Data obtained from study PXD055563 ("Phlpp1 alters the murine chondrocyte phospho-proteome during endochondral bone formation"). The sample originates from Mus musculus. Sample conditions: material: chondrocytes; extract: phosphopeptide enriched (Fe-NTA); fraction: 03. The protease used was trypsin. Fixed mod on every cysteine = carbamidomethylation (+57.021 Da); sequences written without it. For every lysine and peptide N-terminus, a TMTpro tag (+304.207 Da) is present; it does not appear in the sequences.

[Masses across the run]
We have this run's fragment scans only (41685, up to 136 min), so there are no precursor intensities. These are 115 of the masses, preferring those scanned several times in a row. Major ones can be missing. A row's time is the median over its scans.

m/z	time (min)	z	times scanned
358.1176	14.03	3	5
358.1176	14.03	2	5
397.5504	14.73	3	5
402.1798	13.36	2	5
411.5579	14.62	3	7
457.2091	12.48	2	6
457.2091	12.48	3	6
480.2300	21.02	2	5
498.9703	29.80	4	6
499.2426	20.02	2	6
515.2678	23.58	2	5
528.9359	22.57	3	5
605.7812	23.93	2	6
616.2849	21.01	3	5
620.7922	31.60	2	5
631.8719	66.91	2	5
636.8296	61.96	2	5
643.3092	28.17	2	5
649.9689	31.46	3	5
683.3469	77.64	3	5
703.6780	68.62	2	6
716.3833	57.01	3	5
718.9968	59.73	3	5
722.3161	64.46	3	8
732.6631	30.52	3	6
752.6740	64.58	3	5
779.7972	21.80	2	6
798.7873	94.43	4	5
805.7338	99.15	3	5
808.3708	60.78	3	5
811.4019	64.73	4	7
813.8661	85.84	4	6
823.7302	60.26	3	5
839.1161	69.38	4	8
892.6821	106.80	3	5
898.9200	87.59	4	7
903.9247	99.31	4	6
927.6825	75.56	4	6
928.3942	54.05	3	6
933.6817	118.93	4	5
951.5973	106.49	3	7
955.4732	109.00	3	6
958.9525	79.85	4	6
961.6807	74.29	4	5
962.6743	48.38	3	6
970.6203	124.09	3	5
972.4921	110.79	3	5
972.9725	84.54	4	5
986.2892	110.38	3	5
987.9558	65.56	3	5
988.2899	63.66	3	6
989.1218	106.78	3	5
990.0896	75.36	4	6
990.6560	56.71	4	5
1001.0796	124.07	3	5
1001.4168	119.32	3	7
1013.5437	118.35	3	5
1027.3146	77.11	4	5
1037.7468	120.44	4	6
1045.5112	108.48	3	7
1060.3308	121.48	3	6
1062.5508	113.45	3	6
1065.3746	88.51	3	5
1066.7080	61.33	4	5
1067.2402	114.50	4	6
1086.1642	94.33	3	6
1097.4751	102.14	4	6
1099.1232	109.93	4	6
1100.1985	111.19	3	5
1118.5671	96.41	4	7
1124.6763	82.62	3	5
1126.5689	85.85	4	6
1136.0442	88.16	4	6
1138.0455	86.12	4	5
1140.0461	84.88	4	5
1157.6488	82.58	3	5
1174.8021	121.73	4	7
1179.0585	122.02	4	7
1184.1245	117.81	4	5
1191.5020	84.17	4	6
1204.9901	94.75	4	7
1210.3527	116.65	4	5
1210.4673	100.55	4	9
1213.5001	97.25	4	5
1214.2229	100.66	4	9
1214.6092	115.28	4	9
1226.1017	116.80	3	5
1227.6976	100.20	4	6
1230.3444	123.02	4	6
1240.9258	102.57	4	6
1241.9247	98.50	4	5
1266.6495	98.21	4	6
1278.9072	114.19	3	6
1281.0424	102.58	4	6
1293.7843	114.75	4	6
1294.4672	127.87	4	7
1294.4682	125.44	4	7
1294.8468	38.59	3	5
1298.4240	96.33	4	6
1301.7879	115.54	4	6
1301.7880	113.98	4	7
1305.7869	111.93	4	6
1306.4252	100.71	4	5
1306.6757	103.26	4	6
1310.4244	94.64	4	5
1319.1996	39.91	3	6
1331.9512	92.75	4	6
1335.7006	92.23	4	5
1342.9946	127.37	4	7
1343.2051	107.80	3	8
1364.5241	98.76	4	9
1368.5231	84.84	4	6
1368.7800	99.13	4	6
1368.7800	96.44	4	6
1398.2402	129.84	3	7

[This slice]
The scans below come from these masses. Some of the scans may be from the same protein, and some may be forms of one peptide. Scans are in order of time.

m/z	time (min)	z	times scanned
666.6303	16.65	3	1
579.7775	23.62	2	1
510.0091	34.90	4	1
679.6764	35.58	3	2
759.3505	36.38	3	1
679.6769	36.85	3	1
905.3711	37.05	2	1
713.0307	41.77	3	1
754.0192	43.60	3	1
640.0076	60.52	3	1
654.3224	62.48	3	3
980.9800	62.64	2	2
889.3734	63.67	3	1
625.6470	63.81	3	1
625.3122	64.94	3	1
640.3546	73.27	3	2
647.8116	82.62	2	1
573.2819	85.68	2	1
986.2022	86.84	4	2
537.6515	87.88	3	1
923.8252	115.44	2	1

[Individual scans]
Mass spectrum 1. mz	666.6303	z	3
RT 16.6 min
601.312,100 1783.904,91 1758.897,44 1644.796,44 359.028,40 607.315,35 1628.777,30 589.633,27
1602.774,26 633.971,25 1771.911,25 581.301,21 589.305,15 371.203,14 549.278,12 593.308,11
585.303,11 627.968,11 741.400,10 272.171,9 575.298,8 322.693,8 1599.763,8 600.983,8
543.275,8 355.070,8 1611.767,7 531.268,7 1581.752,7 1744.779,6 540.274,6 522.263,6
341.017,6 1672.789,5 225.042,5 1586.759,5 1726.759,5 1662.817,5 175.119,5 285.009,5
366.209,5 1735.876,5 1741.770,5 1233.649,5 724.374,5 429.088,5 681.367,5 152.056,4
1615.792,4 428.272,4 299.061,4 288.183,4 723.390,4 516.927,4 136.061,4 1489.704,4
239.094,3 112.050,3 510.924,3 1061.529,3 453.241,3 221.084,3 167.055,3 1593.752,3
Proposed sequence: RNS[Phospho]SSSSS[Phospho]PSERPR, probability 70% / RNSS[Phospho]SSSS[Phospho]PSERPR, probability 10% / anything else, probability 20%
The peaks do not settle the modification site.
From: Echinoderm microtubule-associated protein-like 3 (Eml3, Q8VC03), if the peptide is right
Marked peaks under the best match: y1 175.12, y2 272.17, b2^2 288.18, b3-98^2 322.69, b4-98^2 366.21, y6^2 371.20, y3 428.27, b6-98^2 453.24, p-98^3 633.97, y6-18 723.39, y6-17 724.37, y6 741.40

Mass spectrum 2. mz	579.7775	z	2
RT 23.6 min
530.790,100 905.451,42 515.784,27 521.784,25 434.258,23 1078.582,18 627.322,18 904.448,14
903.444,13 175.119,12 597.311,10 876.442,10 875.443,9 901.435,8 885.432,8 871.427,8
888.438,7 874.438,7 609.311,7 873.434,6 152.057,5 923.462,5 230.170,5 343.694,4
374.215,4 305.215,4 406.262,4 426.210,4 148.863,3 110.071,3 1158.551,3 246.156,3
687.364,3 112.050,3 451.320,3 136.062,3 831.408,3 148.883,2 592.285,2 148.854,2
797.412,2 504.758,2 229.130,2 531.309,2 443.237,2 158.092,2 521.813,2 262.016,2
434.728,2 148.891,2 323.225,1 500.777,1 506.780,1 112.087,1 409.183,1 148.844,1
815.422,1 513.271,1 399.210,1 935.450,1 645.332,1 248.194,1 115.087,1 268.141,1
Proposed sequence: EPSS[Phospho]QAR, probability 70% / EPS[Phospho]SQAR, probability 25%
The peaks do not settle the modification site.
From: Mediator of DNA damage checkpoint protein 1 (Mdc1, Q5PSV9)
Marked peaks under the best match: R-17 immonium 112.09, y1-17 158.09, y1 175.12, y2-17 229.13, y2 246.16, intact tag 305.22, y3 374.22, a1 406.26, b1 434.26, y4-98 443.24, p-98^2 530.79, b2 531.31, y6-98 627.32, b4-98 687.36, b5-98 815.42, p 1158.55

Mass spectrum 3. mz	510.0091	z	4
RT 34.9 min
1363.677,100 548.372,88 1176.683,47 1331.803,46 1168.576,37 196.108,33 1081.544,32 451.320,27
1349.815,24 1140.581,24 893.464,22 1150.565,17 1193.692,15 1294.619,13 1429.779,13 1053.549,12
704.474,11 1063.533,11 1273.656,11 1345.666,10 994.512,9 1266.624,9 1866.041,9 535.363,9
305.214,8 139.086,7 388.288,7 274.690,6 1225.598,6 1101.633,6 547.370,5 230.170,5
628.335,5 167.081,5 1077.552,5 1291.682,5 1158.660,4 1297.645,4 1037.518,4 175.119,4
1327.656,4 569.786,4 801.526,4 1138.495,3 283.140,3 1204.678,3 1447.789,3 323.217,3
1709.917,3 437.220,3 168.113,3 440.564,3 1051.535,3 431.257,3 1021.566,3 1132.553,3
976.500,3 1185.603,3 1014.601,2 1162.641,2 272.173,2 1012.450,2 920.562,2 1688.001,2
Proposed sequence: RTSEDTSSGS[Phospho]PPK, probability 98%
From: Apoptosis inhibitor 5 (Api5, O35841)
Marked peaks: y2^2 274.69, intact tag 305.21, y3^2 323.22, y1 451.32, y2 548.37, b5 893.46, b6-18 976.50, b6 994.51, a7 1053.55, b7-18 1063.53, b7 1081.54, a8 1140.58, b8-18 1150.57, b8 1168.58, b9 1225.60, b10-98 1294.62

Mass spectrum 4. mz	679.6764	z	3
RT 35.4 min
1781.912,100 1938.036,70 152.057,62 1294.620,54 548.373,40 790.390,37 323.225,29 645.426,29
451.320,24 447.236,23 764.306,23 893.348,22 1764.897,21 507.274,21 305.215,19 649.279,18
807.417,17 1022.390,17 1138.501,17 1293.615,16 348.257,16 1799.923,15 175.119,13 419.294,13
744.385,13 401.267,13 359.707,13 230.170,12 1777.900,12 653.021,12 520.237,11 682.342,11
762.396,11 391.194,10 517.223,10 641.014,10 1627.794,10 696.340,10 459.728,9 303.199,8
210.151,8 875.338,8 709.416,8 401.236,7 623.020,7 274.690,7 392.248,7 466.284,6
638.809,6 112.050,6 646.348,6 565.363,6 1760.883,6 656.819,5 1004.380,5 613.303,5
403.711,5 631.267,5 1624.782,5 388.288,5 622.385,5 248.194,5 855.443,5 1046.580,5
The same neutral mass as scan 3, in a different charge state. Recurring here: scan 3's y1, y2 and y2^2.
Proposed sequence: RTSEDTSSGS[Phospho]PPK, probability 85% / anything else, probability 15%
From: Apoptosis inhibitor 5 (Api5, O35841)
Marked peaks: y2^2 274.69, intact tag 305.22, b5^2 447.24, y1 451.32, y2 548.37, b9^2 613.30, y3 645.43, b11-98^2 696.34, y8-98 1046.58, b10-98 1294.62

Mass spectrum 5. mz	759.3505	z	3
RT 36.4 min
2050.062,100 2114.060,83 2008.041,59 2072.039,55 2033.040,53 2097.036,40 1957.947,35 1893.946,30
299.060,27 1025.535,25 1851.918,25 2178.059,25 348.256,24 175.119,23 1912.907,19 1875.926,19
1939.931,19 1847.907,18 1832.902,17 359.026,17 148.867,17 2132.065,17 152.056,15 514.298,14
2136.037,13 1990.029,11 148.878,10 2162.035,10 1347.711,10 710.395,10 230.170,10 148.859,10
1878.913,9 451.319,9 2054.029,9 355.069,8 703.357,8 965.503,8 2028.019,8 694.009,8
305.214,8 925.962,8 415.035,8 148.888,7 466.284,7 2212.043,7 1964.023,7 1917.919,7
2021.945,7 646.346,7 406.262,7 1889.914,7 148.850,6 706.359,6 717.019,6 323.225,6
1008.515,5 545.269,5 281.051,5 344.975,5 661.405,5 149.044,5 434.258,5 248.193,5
Proposed sequence: EM[Oxidation]ADRM[Oxidation]T[Phospho]PEREPLER, probability 90%
From: Mediator of DNA damage checkpoint protein 1 (Mdc1, Q5PSV9)
Marked peaks: y1 175.12, intact tag 305.21, a1 406.26, b1 434.26, y4 514.30, b4-64 703.36, y11-98^2 706.36, y8-17 1008.52, y8 1025.54

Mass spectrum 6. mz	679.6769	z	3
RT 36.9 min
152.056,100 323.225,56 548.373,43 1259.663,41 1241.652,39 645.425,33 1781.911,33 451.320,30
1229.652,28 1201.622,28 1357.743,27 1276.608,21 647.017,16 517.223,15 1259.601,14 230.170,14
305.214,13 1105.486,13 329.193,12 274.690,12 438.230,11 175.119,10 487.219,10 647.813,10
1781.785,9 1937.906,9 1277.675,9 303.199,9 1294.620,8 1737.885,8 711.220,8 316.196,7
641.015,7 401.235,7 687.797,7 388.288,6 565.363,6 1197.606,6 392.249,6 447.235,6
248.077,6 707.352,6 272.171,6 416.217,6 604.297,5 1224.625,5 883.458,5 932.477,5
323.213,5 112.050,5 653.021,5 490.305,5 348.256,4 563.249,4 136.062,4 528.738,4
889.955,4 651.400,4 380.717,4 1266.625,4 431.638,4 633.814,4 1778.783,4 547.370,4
Same precursor as scan 4. A modification may sit on another residue here, which would move the fragments between the two sites. The peaks in common include that scan's y1, y2, y2^2 and y3.
Proposed sequence: RTS[Phospho]EDTSSGSPPK, probability 75% / RT[Phospho]SEDTSSGSPPK, probability 25%
The peaks do not settle the modification site.
From: Apoptosis inhibitor 5 (Api5, O35841)
Marked peaks under the best match: y2^2 274.69, intact tag 305.21, b3-98^2 316.20, y3^2 323.21, b4-98^2 380.72, b5-98^2 438.23, y1 451.32, b5^2 487.22, b6-18^2 528.74, y2 548.37, b9-98^2 604.30, y3 645.43, p-98^3 647.02, b10-98^2 647.81, b10-18^2 687.80, b10-98 1294.62

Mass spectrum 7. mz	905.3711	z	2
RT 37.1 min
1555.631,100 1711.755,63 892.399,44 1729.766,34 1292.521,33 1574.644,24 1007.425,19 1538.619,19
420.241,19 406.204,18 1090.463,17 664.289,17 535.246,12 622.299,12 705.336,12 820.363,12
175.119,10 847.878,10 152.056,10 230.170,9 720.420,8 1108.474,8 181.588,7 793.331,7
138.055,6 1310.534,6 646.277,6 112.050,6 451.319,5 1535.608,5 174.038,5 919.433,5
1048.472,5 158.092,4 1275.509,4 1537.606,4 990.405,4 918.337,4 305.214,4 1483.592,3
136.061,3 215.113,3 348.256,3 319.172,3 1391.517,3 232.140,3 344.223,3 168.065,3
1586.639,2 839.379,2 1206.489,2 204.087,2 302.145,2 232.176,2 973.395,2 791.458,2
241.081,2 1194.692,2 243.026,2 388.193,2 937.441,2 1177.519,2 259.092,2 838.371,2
Proposed sequence: DSDT[Phospho]DVEEESSGR, probability 98%
From: Mediator of DNA damage checkpoint protein 1 (Mdc1, Q5PSV9)
Marked peaks: y1-17 158.09, y1 175.12, y2-17 215.11, y2 232.14, int EE-18 241.08, int EE 259.09, y3-17 302.15, intact tag 305.21, y3 319.17, y4-18 388.19, y4 406.20, b1 420.24, y5 535.25, b3 622.30, y6-18 646.28, y6 664.29, b4-98 705.34, y7 793.33, b5-98 820.36, y8 892.40, b5 918.34, b6-98 919.43, y9-17 990.41, y9 1007.43, b7-98 1048.47, y10-98 1090.46, b8-98 1177.52, y12-98 1292.52

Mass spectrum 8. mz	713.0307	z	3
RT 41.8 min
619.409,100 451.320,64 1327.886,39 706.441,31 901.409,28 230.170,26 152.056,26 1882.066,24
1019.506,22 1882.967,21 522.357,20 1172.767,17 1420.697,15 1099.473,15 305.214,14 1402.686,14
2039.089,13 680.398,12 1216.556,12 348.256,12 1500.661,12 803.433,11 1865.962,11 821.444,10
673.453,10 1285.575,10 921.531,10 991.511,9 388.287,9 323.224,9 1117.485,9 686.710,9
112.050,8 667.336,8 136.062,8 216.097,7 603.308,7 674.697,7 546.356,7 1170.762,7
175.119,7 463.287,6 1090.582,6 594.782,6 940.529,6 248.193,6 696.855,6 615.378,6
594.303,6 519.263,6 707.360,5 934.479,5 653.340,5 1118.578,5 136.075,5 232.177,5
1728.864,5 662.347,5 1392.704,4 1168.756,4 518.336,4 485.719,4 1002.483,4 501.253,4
Proposed sequence: GRS[Phospho]TDSEVSQSPAK, probability 60% / GRSTDS[Phospho]EVSQSPAK, probability 20% / GRST[Phospho]DSEVSQSPAK, probability 20%
The peaks do not settle the modification site.
From: CCR4-NOT transcription complex subunit 3 (Cnot3, Q8K0V4)
Marked peaks under the best match: int SQ 216.10, intact tag 305.21, y1 451.32, b6-18^2 485.72, b2 518.34, y2 522.36, b9-98^2 603.31, y3 619.41, y4 706.44, p-17^3 707.36, b5-98 803.43, b5 901.41, y6 921.53, b7-98 1019.51, b7-18 1099.47, b7 1117.49, b8-98 1118.58, b8 1216.56, b9-18 1285.58, b11-98 1420.70, b11-18 1500.66

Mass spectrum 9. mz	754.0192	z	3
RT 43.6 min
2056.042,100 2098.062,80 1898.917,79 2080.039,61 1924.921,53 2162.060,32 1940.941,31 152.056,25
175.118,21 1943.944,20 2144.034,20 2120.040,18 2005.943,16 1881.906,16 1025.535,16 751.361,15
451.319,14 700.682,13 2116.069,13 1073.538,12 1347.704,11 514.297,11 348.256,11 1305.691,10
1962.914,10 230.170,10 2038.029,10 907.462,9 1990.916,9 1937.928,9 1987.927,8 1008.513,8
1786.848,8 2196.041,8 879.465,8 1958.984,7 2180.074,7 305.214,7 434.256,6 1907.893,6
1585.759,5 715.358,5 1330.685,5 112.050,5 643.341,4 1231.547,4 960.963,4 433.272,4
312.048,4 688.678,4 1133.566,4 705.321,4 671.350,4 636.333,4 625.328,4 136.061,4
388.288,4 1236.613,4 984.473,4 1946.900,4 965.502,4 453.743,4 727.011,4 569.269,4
Compared with scan 5, this peptide measures about 15.99 Da lighter. Shared peaks include scan 5's b1, y1, y4 and y8.
Proposed sequence: EMADRM[Oxidation]T[Phospho]PEREPLER, probability 90%
From: Mediator of DNA damage checkpoint protein 1 (Mdc1, Q5PSV9)
Marked peaks: y1 175.12, intact tag 305.21, b1 434.26, y4 514.30, b7-98^2 569.27, y5-18 625.33, b3 636.33, y5 643.34, b4 751.36, a5 879.47, b5 907.46, y8-17 1008.51, y8 1025.54

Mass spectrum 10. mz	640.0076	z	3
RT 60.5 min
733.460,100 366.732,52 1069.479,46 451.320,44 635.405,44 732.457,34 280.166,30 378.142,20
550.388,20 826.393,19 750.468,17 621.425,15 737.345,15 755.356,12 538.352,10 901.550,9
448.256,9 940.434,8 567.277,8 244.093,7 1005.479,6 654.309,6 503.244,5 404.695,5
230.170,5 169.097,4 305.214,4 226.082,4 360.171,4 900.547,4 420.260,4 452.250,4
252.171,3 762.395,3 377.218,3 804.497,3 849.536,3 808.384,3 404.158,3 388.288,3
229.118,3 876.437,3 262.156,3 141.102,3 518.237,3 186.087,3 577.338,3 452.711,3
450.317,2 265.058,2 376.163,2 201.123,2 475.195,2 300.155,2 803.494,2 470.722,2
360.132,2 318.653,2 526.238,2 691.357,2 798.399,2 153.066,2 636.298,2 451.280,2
Proposed sequence: M[Oxidation]DSTANEVEAVK, probability 99%
From: Protein disulfide-isomerase (P4hb, P09103)
Marked peaks: int AN 186.09, int EV-28 201.12, int NE-18 226.08, int EV 229.12, int NE 244.09, int VEA 300.16, intact tag 305.21, y4-18^2 366.73, y1 451.32, b1 452.25, y2 550.39, b2 567.28, y3 621.43, b3-18 636.30, b3 654.31, b4-64 691.36, y4-18 732.46, b4-18 737.35, y4 750.47, b4 755.36, b5-64 762.40, a5 798.40, b5-18 808.38, b5 826.39, y5 849.54, b6-64 876.44, b6 940.43, b7-64 1005.48, b7 1069.48

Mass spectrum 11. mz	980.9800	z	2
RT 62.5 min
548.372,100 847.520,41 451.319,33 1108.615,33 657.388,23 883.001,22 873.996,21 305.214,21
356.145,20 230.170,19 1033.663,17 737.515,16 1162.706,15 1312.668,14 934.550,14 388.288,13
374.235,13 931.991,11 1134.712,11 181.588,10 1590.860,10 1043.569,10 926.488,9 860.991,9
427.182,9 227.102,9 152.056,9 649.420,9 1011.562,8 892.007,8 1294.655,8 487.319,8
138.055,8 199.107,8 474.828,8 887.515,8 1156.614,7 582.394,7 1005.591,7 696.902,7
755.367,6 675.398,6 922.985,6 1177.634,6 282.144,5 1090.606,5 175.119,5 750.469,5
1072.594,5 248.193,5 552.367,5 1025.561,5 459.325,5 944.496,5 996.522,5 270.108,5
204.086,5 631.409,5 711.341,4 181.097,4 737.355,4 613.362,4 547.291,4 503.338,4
Proposed sequence: S[Phospho]ITS[Phospho]PPSTSSTK, probability 95%
From: Nuclear factor 1 X-type (Nfix, P70257)
Marked peaks: intact tag 305.21, y1 451.32, b2-98 487.32, y2 552.37, b4-98 755.37, p-98^2 931.99, y7 1011.56, y8-18 1090.61, y8 1108.62, y9-98 1177.63

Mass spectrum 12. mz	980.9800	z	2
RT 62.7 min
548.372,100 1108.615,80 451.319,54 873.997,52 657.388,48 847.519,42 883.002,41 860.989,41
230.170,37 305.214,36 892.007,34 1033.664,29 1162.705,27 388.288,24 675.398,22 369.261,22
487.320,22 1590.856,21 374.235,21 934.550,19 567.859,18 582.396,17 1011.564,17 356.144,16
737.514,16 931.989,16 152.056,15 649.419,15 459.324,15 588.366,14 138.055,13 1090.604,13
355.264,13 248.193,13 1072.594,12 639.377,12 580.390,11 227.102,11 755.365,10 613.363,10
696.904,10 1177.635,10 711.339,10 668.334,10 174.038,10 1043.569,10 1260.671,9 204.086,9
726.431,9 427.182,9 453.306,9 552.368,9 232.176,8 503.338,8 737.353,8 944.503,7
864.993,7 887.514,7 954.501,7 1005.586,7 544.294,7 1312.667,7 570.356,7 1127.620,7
Same precursor as scan 11 and at about the same time. The peaks in common include scan 11's y1, y2, y7 and y8.
Proposed sequence: S[Phospho]ITS[Phospho]PPSTSSTK, probability 98%
From: Nuclear factor 1 X-type (Nfix, P70257)
Marked peaks: intact tag 305.21, y1 451.32, b2-98 487.32, y2 552.37, b3-98 588.37, b3-18 668.33, y4 726.43, b4-98 755.37, p-98^2 931.99, y7 1011.56, y8-18 1090.60, y8 1108.62, y9-98 1177.64

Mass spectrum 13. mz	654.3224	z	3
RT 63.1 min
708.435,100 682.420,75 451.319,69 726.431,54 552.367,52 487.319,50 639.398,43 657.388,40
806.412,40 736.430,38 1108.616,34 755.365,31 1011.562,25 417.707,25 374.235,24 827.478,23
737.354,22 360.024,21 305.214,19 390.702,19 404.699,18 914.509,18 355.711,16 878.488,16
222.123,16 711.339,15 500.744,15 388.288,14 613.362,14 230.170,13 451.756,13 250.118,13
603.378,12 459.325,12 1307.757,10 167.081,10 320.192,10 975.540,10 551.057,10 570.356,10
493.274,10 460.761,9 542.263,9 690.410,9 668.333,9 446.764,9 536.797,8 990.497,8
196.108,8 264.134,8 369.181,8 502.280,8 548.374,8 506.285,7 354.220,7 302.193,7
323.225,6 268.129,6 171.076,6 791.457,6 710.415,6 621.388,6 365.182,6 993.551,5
The same neutral mass as scan 11, at another charge. Recurring here: scan 11's y1, y2, y7 and y8.
Proposed sequence: S[Phospho]ITS[Phospho]PPSTSSTK, probability 80% / S[Phospho]IT[Phospho]SPPSTSSTK, probability 20%
The peaks do not settle the modification site.
From: Nuclear factor 1 X-type (Nfix, P70257)
Marked peaks under the best match: intact tag 305.21, y1 451.32, b2-98 487.32, y7^2 506.29, y2 552.37, y3-18 621.39, y3 639.40, b3-18 668.33, y4 726.43, b4-98 755.37, y5 827.48, y6 914.51, y7-18 993.55, y7 1011.56, y8 1108.62

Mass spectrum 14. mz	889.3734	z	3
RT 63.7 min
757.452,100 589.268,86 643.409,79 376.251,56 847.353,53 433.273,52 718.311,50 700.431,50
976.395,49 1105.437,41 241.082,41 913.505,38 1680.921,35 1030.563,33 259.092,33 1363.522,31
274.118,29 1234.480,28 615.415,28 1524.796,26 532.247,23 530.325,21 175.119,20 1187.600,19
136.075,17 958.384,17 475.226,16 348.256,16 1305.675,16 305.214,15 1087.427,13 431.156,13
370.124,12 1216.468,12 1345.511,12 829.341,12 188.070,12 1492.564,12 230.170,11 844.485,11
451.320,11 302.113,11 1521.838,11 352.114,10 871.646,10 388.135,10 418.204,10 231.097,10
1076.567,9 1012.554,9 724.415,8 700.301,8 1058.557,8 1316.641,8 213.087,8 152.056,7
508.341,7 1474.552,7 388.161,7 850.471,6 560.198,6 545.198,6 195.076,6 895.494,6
Proposed sequence: AGPLGGSS[Phospho]YEEEEEEEGGGGGER, probability 90% / AGPLGGS[Phospho]SYEEEEEEEGGGGGER, probability 10%
The peaks do not settle the modification site.
From: Nectin-1 (Nectin1, Q9JKF6)
Marked peaks under the best match: Y immonium 136.08, y1 175.12, int EE-28 231.10, int EE-18 241.08, int EE 259.09, intact tag 305.21, a1 348.26, int EEE-18 370.12, b1 376.25, int EEE 388.14, y4 418.20, b2 433.27, y5 475.23, b3 530.33, y6 532.25, y7 589.27, a4 615.42, b4 643.41, y8-18 700.30, b5 700.43, y8 718.31, b6 757.45, y9-18 829.34, b7 844.49, y9 847.35, b8-98 913.51, y10-18 958.38, y10 976.40, b9-98 1076.57, y11-18 1087.43, y11 1105.44, y12-18 1216.47, y12 1234.48, y13-18 1345.51, y13 1363.52, y14-18 1474.55, y14 1492.56

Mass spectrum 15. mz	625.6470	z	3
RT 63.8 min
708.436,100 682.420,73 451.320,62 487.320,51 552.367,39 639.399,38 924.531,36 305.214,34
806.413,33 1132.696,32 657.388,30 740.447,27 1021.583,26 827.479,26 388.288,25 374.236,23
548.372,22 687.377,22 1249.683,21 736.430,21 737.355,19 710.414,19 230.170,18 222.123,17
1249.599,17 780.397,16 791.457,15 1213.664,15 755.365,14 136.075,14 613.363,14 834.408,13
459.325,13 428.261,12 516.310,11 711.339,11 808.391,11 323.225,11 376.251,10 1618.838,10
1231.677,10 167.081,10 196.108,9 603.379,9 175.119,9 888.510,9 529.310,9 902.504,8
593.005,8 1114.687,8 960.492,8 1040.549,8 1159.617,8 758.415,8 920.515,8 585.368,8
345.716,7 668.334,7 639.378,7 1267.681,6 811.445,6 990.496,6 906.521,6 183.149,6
Proposed sequence: S[Phospho]ITS[Phospho]PPSTSTK selected as M+1, probability 75% / S[Phospho]IT[Phospho]SPPSTSTK selected as M+1, probability 20%
The peaks do not settle the modification site.
From: a variant or close relative of Nuclear factor 1 X-type (Nfix, P70257)
Marked peaks under the best match: intact tag 305.21, y1 451.32, b2-98 487.32, y2 552.37, y3 639.40, b3-18 668.33, y4 740.45, b4-98 755.37, y5 827.48, y6-18 906.52, y6 924.53, y7 1021.58

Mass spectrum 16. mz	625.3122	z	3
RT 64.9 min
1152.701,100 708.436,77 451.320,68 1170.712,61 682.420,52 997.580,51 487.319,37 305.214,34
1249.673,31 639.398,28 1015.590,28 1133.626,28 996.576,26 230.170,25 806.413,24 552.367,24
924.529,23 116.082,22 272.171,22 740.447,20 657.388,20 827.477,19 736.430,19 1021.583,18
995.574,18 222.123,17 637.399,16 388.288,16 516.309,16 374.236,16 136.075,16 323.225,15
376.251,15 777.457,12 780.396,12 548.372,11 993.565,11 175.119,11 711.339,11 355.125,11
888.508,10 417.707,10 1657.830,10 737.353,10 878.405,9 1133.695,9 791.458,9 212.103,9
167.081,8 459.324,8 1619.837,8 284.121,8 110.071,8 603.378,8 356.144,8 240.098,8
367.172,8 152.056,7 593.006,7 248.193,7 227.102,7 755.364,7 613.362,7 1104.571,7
Proposed sequence: S[Phospho]ITS[Phospho]PPSTSTK, probability 80% / S[Phospho]IT[Phospho]SPPSTSTK, probability 10%
The peaks do not settle the modification site.
From: a variant or close relative of Nuclear factor 1 X-type (Nfix, P70257)
Marked peaks under the best match: intact tag 305.21, y1 451.32, b2-98 487.32, y2 552.37, y3 639.40, y4 740.45, b4-98 755.36, y5 827.48, y6 924.53, y7 1021.58

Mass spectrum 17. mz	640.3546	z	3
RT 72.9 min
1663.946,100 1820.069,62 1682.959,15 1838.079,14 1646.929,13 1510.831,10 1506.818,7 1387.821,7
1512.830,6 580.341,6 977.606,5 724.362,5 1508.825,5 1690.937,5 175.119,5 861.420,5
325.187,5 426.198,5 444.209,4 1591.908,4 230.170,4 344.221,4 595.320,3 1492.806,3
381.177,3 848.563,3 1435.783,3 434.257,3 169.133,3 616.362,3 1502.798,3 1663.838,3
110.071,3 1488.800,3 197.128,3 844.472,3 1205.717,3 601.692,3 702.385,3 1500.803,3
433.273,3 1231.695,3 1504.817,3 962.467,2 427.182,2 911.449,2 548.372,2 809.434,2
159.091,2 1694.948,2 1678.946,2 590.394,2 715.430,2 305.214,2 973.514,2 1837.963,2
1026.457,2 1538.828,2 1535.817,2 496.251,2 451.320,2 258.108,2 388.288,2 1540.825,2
Proposed sequence: ELS[Phospho]VEEQIKR, probability 90%
From: LIM domain and actin-binding protein 1 (Lima1, Q9ERG0)
Marked peaks: y1 175.12, intact tag 305.21, b1 434.26, y2-17 590.39, b3-98 616.36, b4-98 715.43, b5-98 844.47, y4 848.56, b6-98 973.51, y5 977.61, y7 1205.72, y9-98 1387.82

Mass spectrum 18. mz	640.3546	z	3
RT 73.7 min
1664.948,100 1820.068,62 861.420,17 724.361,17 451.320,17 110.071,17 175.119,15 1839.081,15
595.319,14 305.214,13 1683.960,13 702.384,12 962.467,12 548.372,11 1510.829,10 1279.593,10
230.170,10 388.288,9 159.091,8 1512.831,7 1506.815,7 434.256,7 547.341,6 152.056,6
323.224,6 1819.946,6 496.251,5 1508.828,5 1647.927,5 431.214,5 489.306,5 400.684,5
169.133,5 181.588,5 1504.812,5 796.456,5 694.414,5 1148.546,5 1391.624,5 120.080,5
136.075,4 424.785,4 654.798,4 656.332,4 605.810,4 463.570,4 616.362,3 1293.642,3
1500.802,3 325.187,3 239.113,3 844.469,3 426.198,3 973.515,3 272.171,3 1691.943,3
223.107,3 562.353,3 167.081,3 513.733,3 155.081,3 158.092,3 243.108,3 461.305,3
Proposed sequence: ELS[Phospho]VEEQIKR, probability 90%
From: LIM domain and actin-binding protein 1 (Lima1, Q9ERG0)
Marked peaks: y1-17 158.09, y1 175.12, intact tag 305.21, y4^2 424.79, b1 434.26, y5^2 489.31, b2 547.34, b3-98 616.36, y9-98^2 694.41, b5-98 844.47, b6-98 973.52

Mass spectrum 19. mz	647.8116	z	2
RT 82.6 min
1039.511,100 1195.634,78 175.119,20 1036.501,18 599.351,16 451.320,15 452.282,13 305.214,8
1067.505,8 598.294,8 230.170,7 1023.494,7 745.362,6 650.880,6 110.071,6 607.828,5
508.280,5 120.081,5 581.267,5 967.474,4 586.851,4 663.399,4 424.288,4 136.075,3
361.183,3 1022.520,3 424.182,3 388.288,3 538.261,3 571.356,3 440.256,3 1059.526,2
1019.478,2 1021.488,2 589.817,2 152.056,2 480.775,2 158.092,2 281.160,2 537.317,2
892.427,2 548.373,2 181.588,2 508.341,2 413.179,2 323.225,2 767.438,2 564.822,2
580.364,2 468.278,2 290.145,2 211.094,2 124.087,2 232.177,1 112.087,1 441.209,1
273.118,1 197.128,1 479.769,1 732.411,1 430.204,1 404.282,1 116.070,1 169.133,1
Proposed sequence: FFPAS[Phospho]ADR, probability 99%
From: Protein disulfide-isomerase (P4hb, P09103)
Marked peaks: R-17 immonium 112.09, F immonium 120.08, y1-17 158.09, y1 175.12, y2-17 273.12, y2 290.15, intact tag 305.21, y3 361.18, a1 424.29, y4-98 430.20, b1 452.28, a2 571.36, y6-98 598.29, b2 599.35, y7-98 745.36, b4 767.44, b7-98 1022.52

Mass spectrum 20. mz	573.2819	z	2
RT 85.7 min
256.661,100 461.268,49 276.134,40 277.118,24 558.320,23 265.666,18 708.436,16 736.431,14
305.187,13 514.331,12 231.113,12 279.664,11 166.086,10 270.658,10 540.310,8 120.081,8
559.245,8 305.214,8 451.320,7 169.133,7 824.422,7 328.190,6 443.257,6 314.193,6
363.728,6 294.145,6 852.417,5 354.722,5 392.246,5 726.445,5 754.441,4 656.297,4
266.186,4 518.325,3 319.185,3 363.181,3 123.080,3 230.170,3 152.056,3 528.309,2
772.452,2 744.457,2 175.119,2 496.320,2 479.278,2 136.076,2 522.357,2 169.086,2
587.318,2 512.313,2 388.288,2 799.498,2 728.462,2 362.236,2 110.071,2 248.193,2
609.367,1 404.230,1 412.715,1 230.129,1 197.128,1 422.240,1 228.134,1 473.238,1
Proposed sequence: SS[Phospho]PPVQF, probability 99%
From: AP-2 complex subunit alpha-1 (Ap2a1, P17426)
Marked peaks: F immonium 120.08, y1 166.09, y2-18 276.13, y2-17 277.12, y2 294.15, intact tag 305.21, b1 392.25, int PPVQ 422.24, b2-98 461.27, y4-17 473.24, b3-98 558.32, b2 559.25, y5 587.32, b3 656.30, b5-98 754.44, a5 824.42, b5 852.42

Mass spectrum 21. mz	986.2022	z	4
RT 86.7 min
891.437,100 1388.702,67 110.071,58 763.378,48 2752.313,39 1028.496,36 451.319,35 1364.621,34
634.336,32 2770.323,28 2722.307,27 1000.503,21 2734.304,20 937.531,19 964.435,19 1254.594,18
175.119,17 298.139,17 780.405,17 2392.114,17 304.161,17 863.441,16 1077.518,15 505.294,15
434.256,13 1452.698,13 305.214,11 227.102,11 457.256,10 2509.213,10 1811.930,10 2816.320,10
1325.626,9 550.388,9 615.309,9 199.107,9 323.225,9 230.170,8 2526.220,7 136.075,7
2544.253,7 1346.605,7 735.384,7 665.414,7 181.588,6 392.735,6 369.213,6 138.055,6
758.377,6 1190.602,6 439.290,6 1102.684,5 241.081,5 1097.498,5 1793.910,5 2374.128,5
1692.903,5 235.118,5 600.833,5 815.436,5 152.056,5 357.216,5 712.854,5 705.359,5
Proposed sequence: EAEEQHPEAVNWEDRPST[Phospho]PTILGYEVM[Oxidation]EER, probability 60% / EAEEQHPEAVNWEDRPS[Phospho]TPTILGYEVM[Oxidation]EER, probability 25% / anything else, probability 15%
The peaks do not settle the modification site.
From: Sorting nexin-16 (Snx16, Q8C080)
Marked peaks under the best match: H immonium 110.07, Y immonium 136.08, y1 175.12, int PT 199.11, int PE 227.10, int HP 235.12, int PEA 298.14, y2 304.16, intact tag 305.21, b1 434.26, b2 505.29, y5-64 615.31, b3 634.34, b10^2 712.85, a4 735.38, b4 763.38, a5 863.44, b5 891.44, y8-64 964.44, a6 1000.50, b6 1028.50, y9-64 1077.52, y10-64 1190.60, b8 1254.59, b9 1325.63, y12-64 1388.70, y12 1452.70, b18-98 2392.11, y24-98 2816.32

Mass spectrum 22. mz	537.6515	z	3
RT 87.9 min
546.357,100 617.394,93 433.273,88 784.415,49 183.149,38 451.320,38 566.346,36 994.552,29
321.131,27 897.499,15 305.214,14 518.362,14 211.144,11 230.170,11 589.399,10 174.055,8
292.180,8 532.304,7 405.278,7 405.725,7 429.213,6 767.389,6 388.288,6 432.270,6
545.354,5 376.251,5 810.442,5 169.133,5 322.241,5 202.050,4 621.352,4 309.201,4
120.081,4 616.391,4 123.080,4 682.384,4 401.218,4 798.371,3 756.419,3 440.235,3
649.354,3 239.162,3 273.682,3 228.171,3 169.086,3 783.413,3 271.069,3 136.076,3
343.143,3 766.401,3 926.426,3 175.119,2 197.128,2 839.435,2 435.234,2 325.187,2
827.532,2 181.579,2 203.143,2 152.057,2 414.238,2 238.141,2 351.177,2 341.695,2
Proposed sequence: QLAPIW[Dioxidation]DK, probability 90%
From: Protein disulfide-isomerase (P4hb, P09103)
Marked peaks: int PI-28 183.15, int PI 211.14, intact tag 305.21, a1 405.28, int PIW[Dioxidation] 429.21, b1 433.27, y1 451.32, a2 518.36, b2 546.36, y2 566.35, a3 589.40, b3 617.39, y3-18 766.40, y3-17 767.39, y3 784.42, b5 827.53, y4 897.50, y5 994.55

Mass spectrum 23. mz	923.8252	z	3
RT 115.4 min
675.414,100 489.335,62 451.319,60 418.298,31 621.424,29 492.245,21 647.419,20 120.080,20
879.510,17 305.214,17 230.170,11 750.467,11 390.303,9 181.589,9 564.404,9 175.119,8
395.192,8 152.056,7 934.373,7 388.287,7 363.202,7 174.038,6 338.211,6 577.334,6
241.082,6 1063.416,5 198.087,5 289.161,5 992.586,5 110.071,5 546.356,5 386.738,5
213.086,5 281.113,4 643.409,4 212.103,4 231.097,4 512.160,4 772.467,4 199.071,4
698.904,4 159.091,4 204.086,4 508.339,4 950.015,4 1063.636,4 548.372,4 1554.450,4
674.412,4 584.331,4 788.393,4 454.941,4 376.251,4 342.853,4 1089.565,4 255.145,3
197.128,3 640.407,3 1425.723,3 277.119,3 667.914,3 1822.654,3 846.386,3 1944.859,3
Proposed sequence: IAWPPPAELGGS[Phospho]GSALEEGIK selected as M+2, probability 55% / IAWPPPAELGGSGS[Phospho]ALEEGIK selected as M+2, probability 45%
The peaks do not settle the modification site.
From: LIM domain and actin-binding protein 1 (Lima1, Q9ERG0)
Marked peaks under the best match: W immonium 159.09, intact tag 305.21, int PPPA 363.20, a1 390.30, int PPAE 395.19, b1 418.30, y1 451.32, b2 489.34, int PPPAE 492.25, y2 564.40, y3 621.42, a3 647.42, b3 675.41, y4 750.47, b4 772.47, y5 879.51, y6 992.59, y7 1063.64

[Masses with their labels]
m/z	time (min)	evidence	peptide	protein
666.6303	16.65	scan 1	RNS[Phospho]SSSSS[Phospho]PSERPR (uncertain)	Eml3, if the peptide is right
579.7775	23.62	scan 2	EPSS[Phospho]QAR (site uncertain)	Mdc1
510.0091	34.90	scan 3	RTSEDTSSGS[Phospho]PPK	Api5
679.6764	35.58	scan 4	RTSEDTSSGS[Phospho]PPK	Api5
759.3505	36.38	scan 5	EM[Oxidation]ADRM[Oxidation]T[Phospho]PEREPLER	Mdc1
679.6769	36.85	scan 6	RTS[Phospho]EDTSSGSPPK (site uncertain)	Api5
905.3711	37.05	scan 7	DSDT[Phospho]DVEEESSGR	Mdc1
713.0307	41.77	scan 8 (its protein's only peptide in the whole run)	GRS[Phospho]TDSEVSQSPAK (site uncertain)	Cnot3 (rests on one peptide)
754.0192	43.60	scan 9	EMADRM[Oxidation]T[Phospho]PEREPLER	Mdc1
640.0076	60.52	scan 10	M[Oxidation]DSTANEVEAVK	P4hb
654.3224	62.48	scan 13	S[Phospho]ITS[Phospho]PPSTSSTK (site uncertain)	Nfix
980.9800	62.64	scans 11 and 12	S[Phospho]ITS[Phospho]PPSTSSTK	Nfix
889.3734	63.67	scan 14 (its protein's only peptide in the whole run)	AGPLGGSS[Phospho]YEEEEEEEGGGGGER (site uncertain)	Nectin1 (rests on one peptide)
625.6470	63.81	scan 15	S[Phospho]ITS[Phospho]PPSTSTK selected as M+1 (site uncertain)	a variant or close relative of Nfix
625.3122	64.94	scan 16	S[Phospho]ITS[Phospho]PPSTSTK (site uncertain)	a variant or close relative of Nfix
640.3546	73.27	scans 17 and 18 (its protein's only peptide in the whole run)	ELS[Phospho]VEEQIKR	Lima1 (rests on one peptide)
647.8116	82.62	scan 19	FFPAS[Phospho]ADR	P4hb
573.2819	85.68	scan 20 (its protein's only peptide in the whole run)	SS[Phospho]PPVQF	Ap2a1 (rests on one peptide)
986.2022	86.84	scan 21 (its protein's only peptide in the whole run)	EAEEQHPEAVNWEDRPST[Phospho]PTILGYEVM[Oxidation]EER (site uncertain)	Snx16 (rests on one peptide)
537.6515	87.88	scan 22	QLAPIW[Dioxidation]DK	P4hb
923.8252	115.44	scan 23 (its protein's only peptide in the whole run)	IAWPPPAELGGS[Phospho]GSALEEGIK selected as M+2 (site uncertain)	Lima1 (rests on one peptide)

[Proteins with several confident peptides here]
- Scans 2, 5, 7 and 9: 3 peptides of Mediator of DNA damage checkpoint protein 1 (Mdc1, Q5PSV9). These scans cover residues 441-453, 776-790 and 1276-1282 of its 1707 residues.
- Scans 10, 19 and 22: 3 peptides of Protein disulfide-isomerase (P4hb, P09103). These scans cover residues 404-411, 427-438 and 447-454 of its 509 residues.
- Scans 11, 12, 13, 15 and 16: 2 peptides of Nuclear factor 1 X-type (Nfix, P70257) or of its close relatives.
- Scans 17, 18 and 23: 2 peptides of LIM domain and actin-binding protein 1 (Lima1, Q9ERG0). These scans cover residues 528-548 and 733-742 of its 753 residues.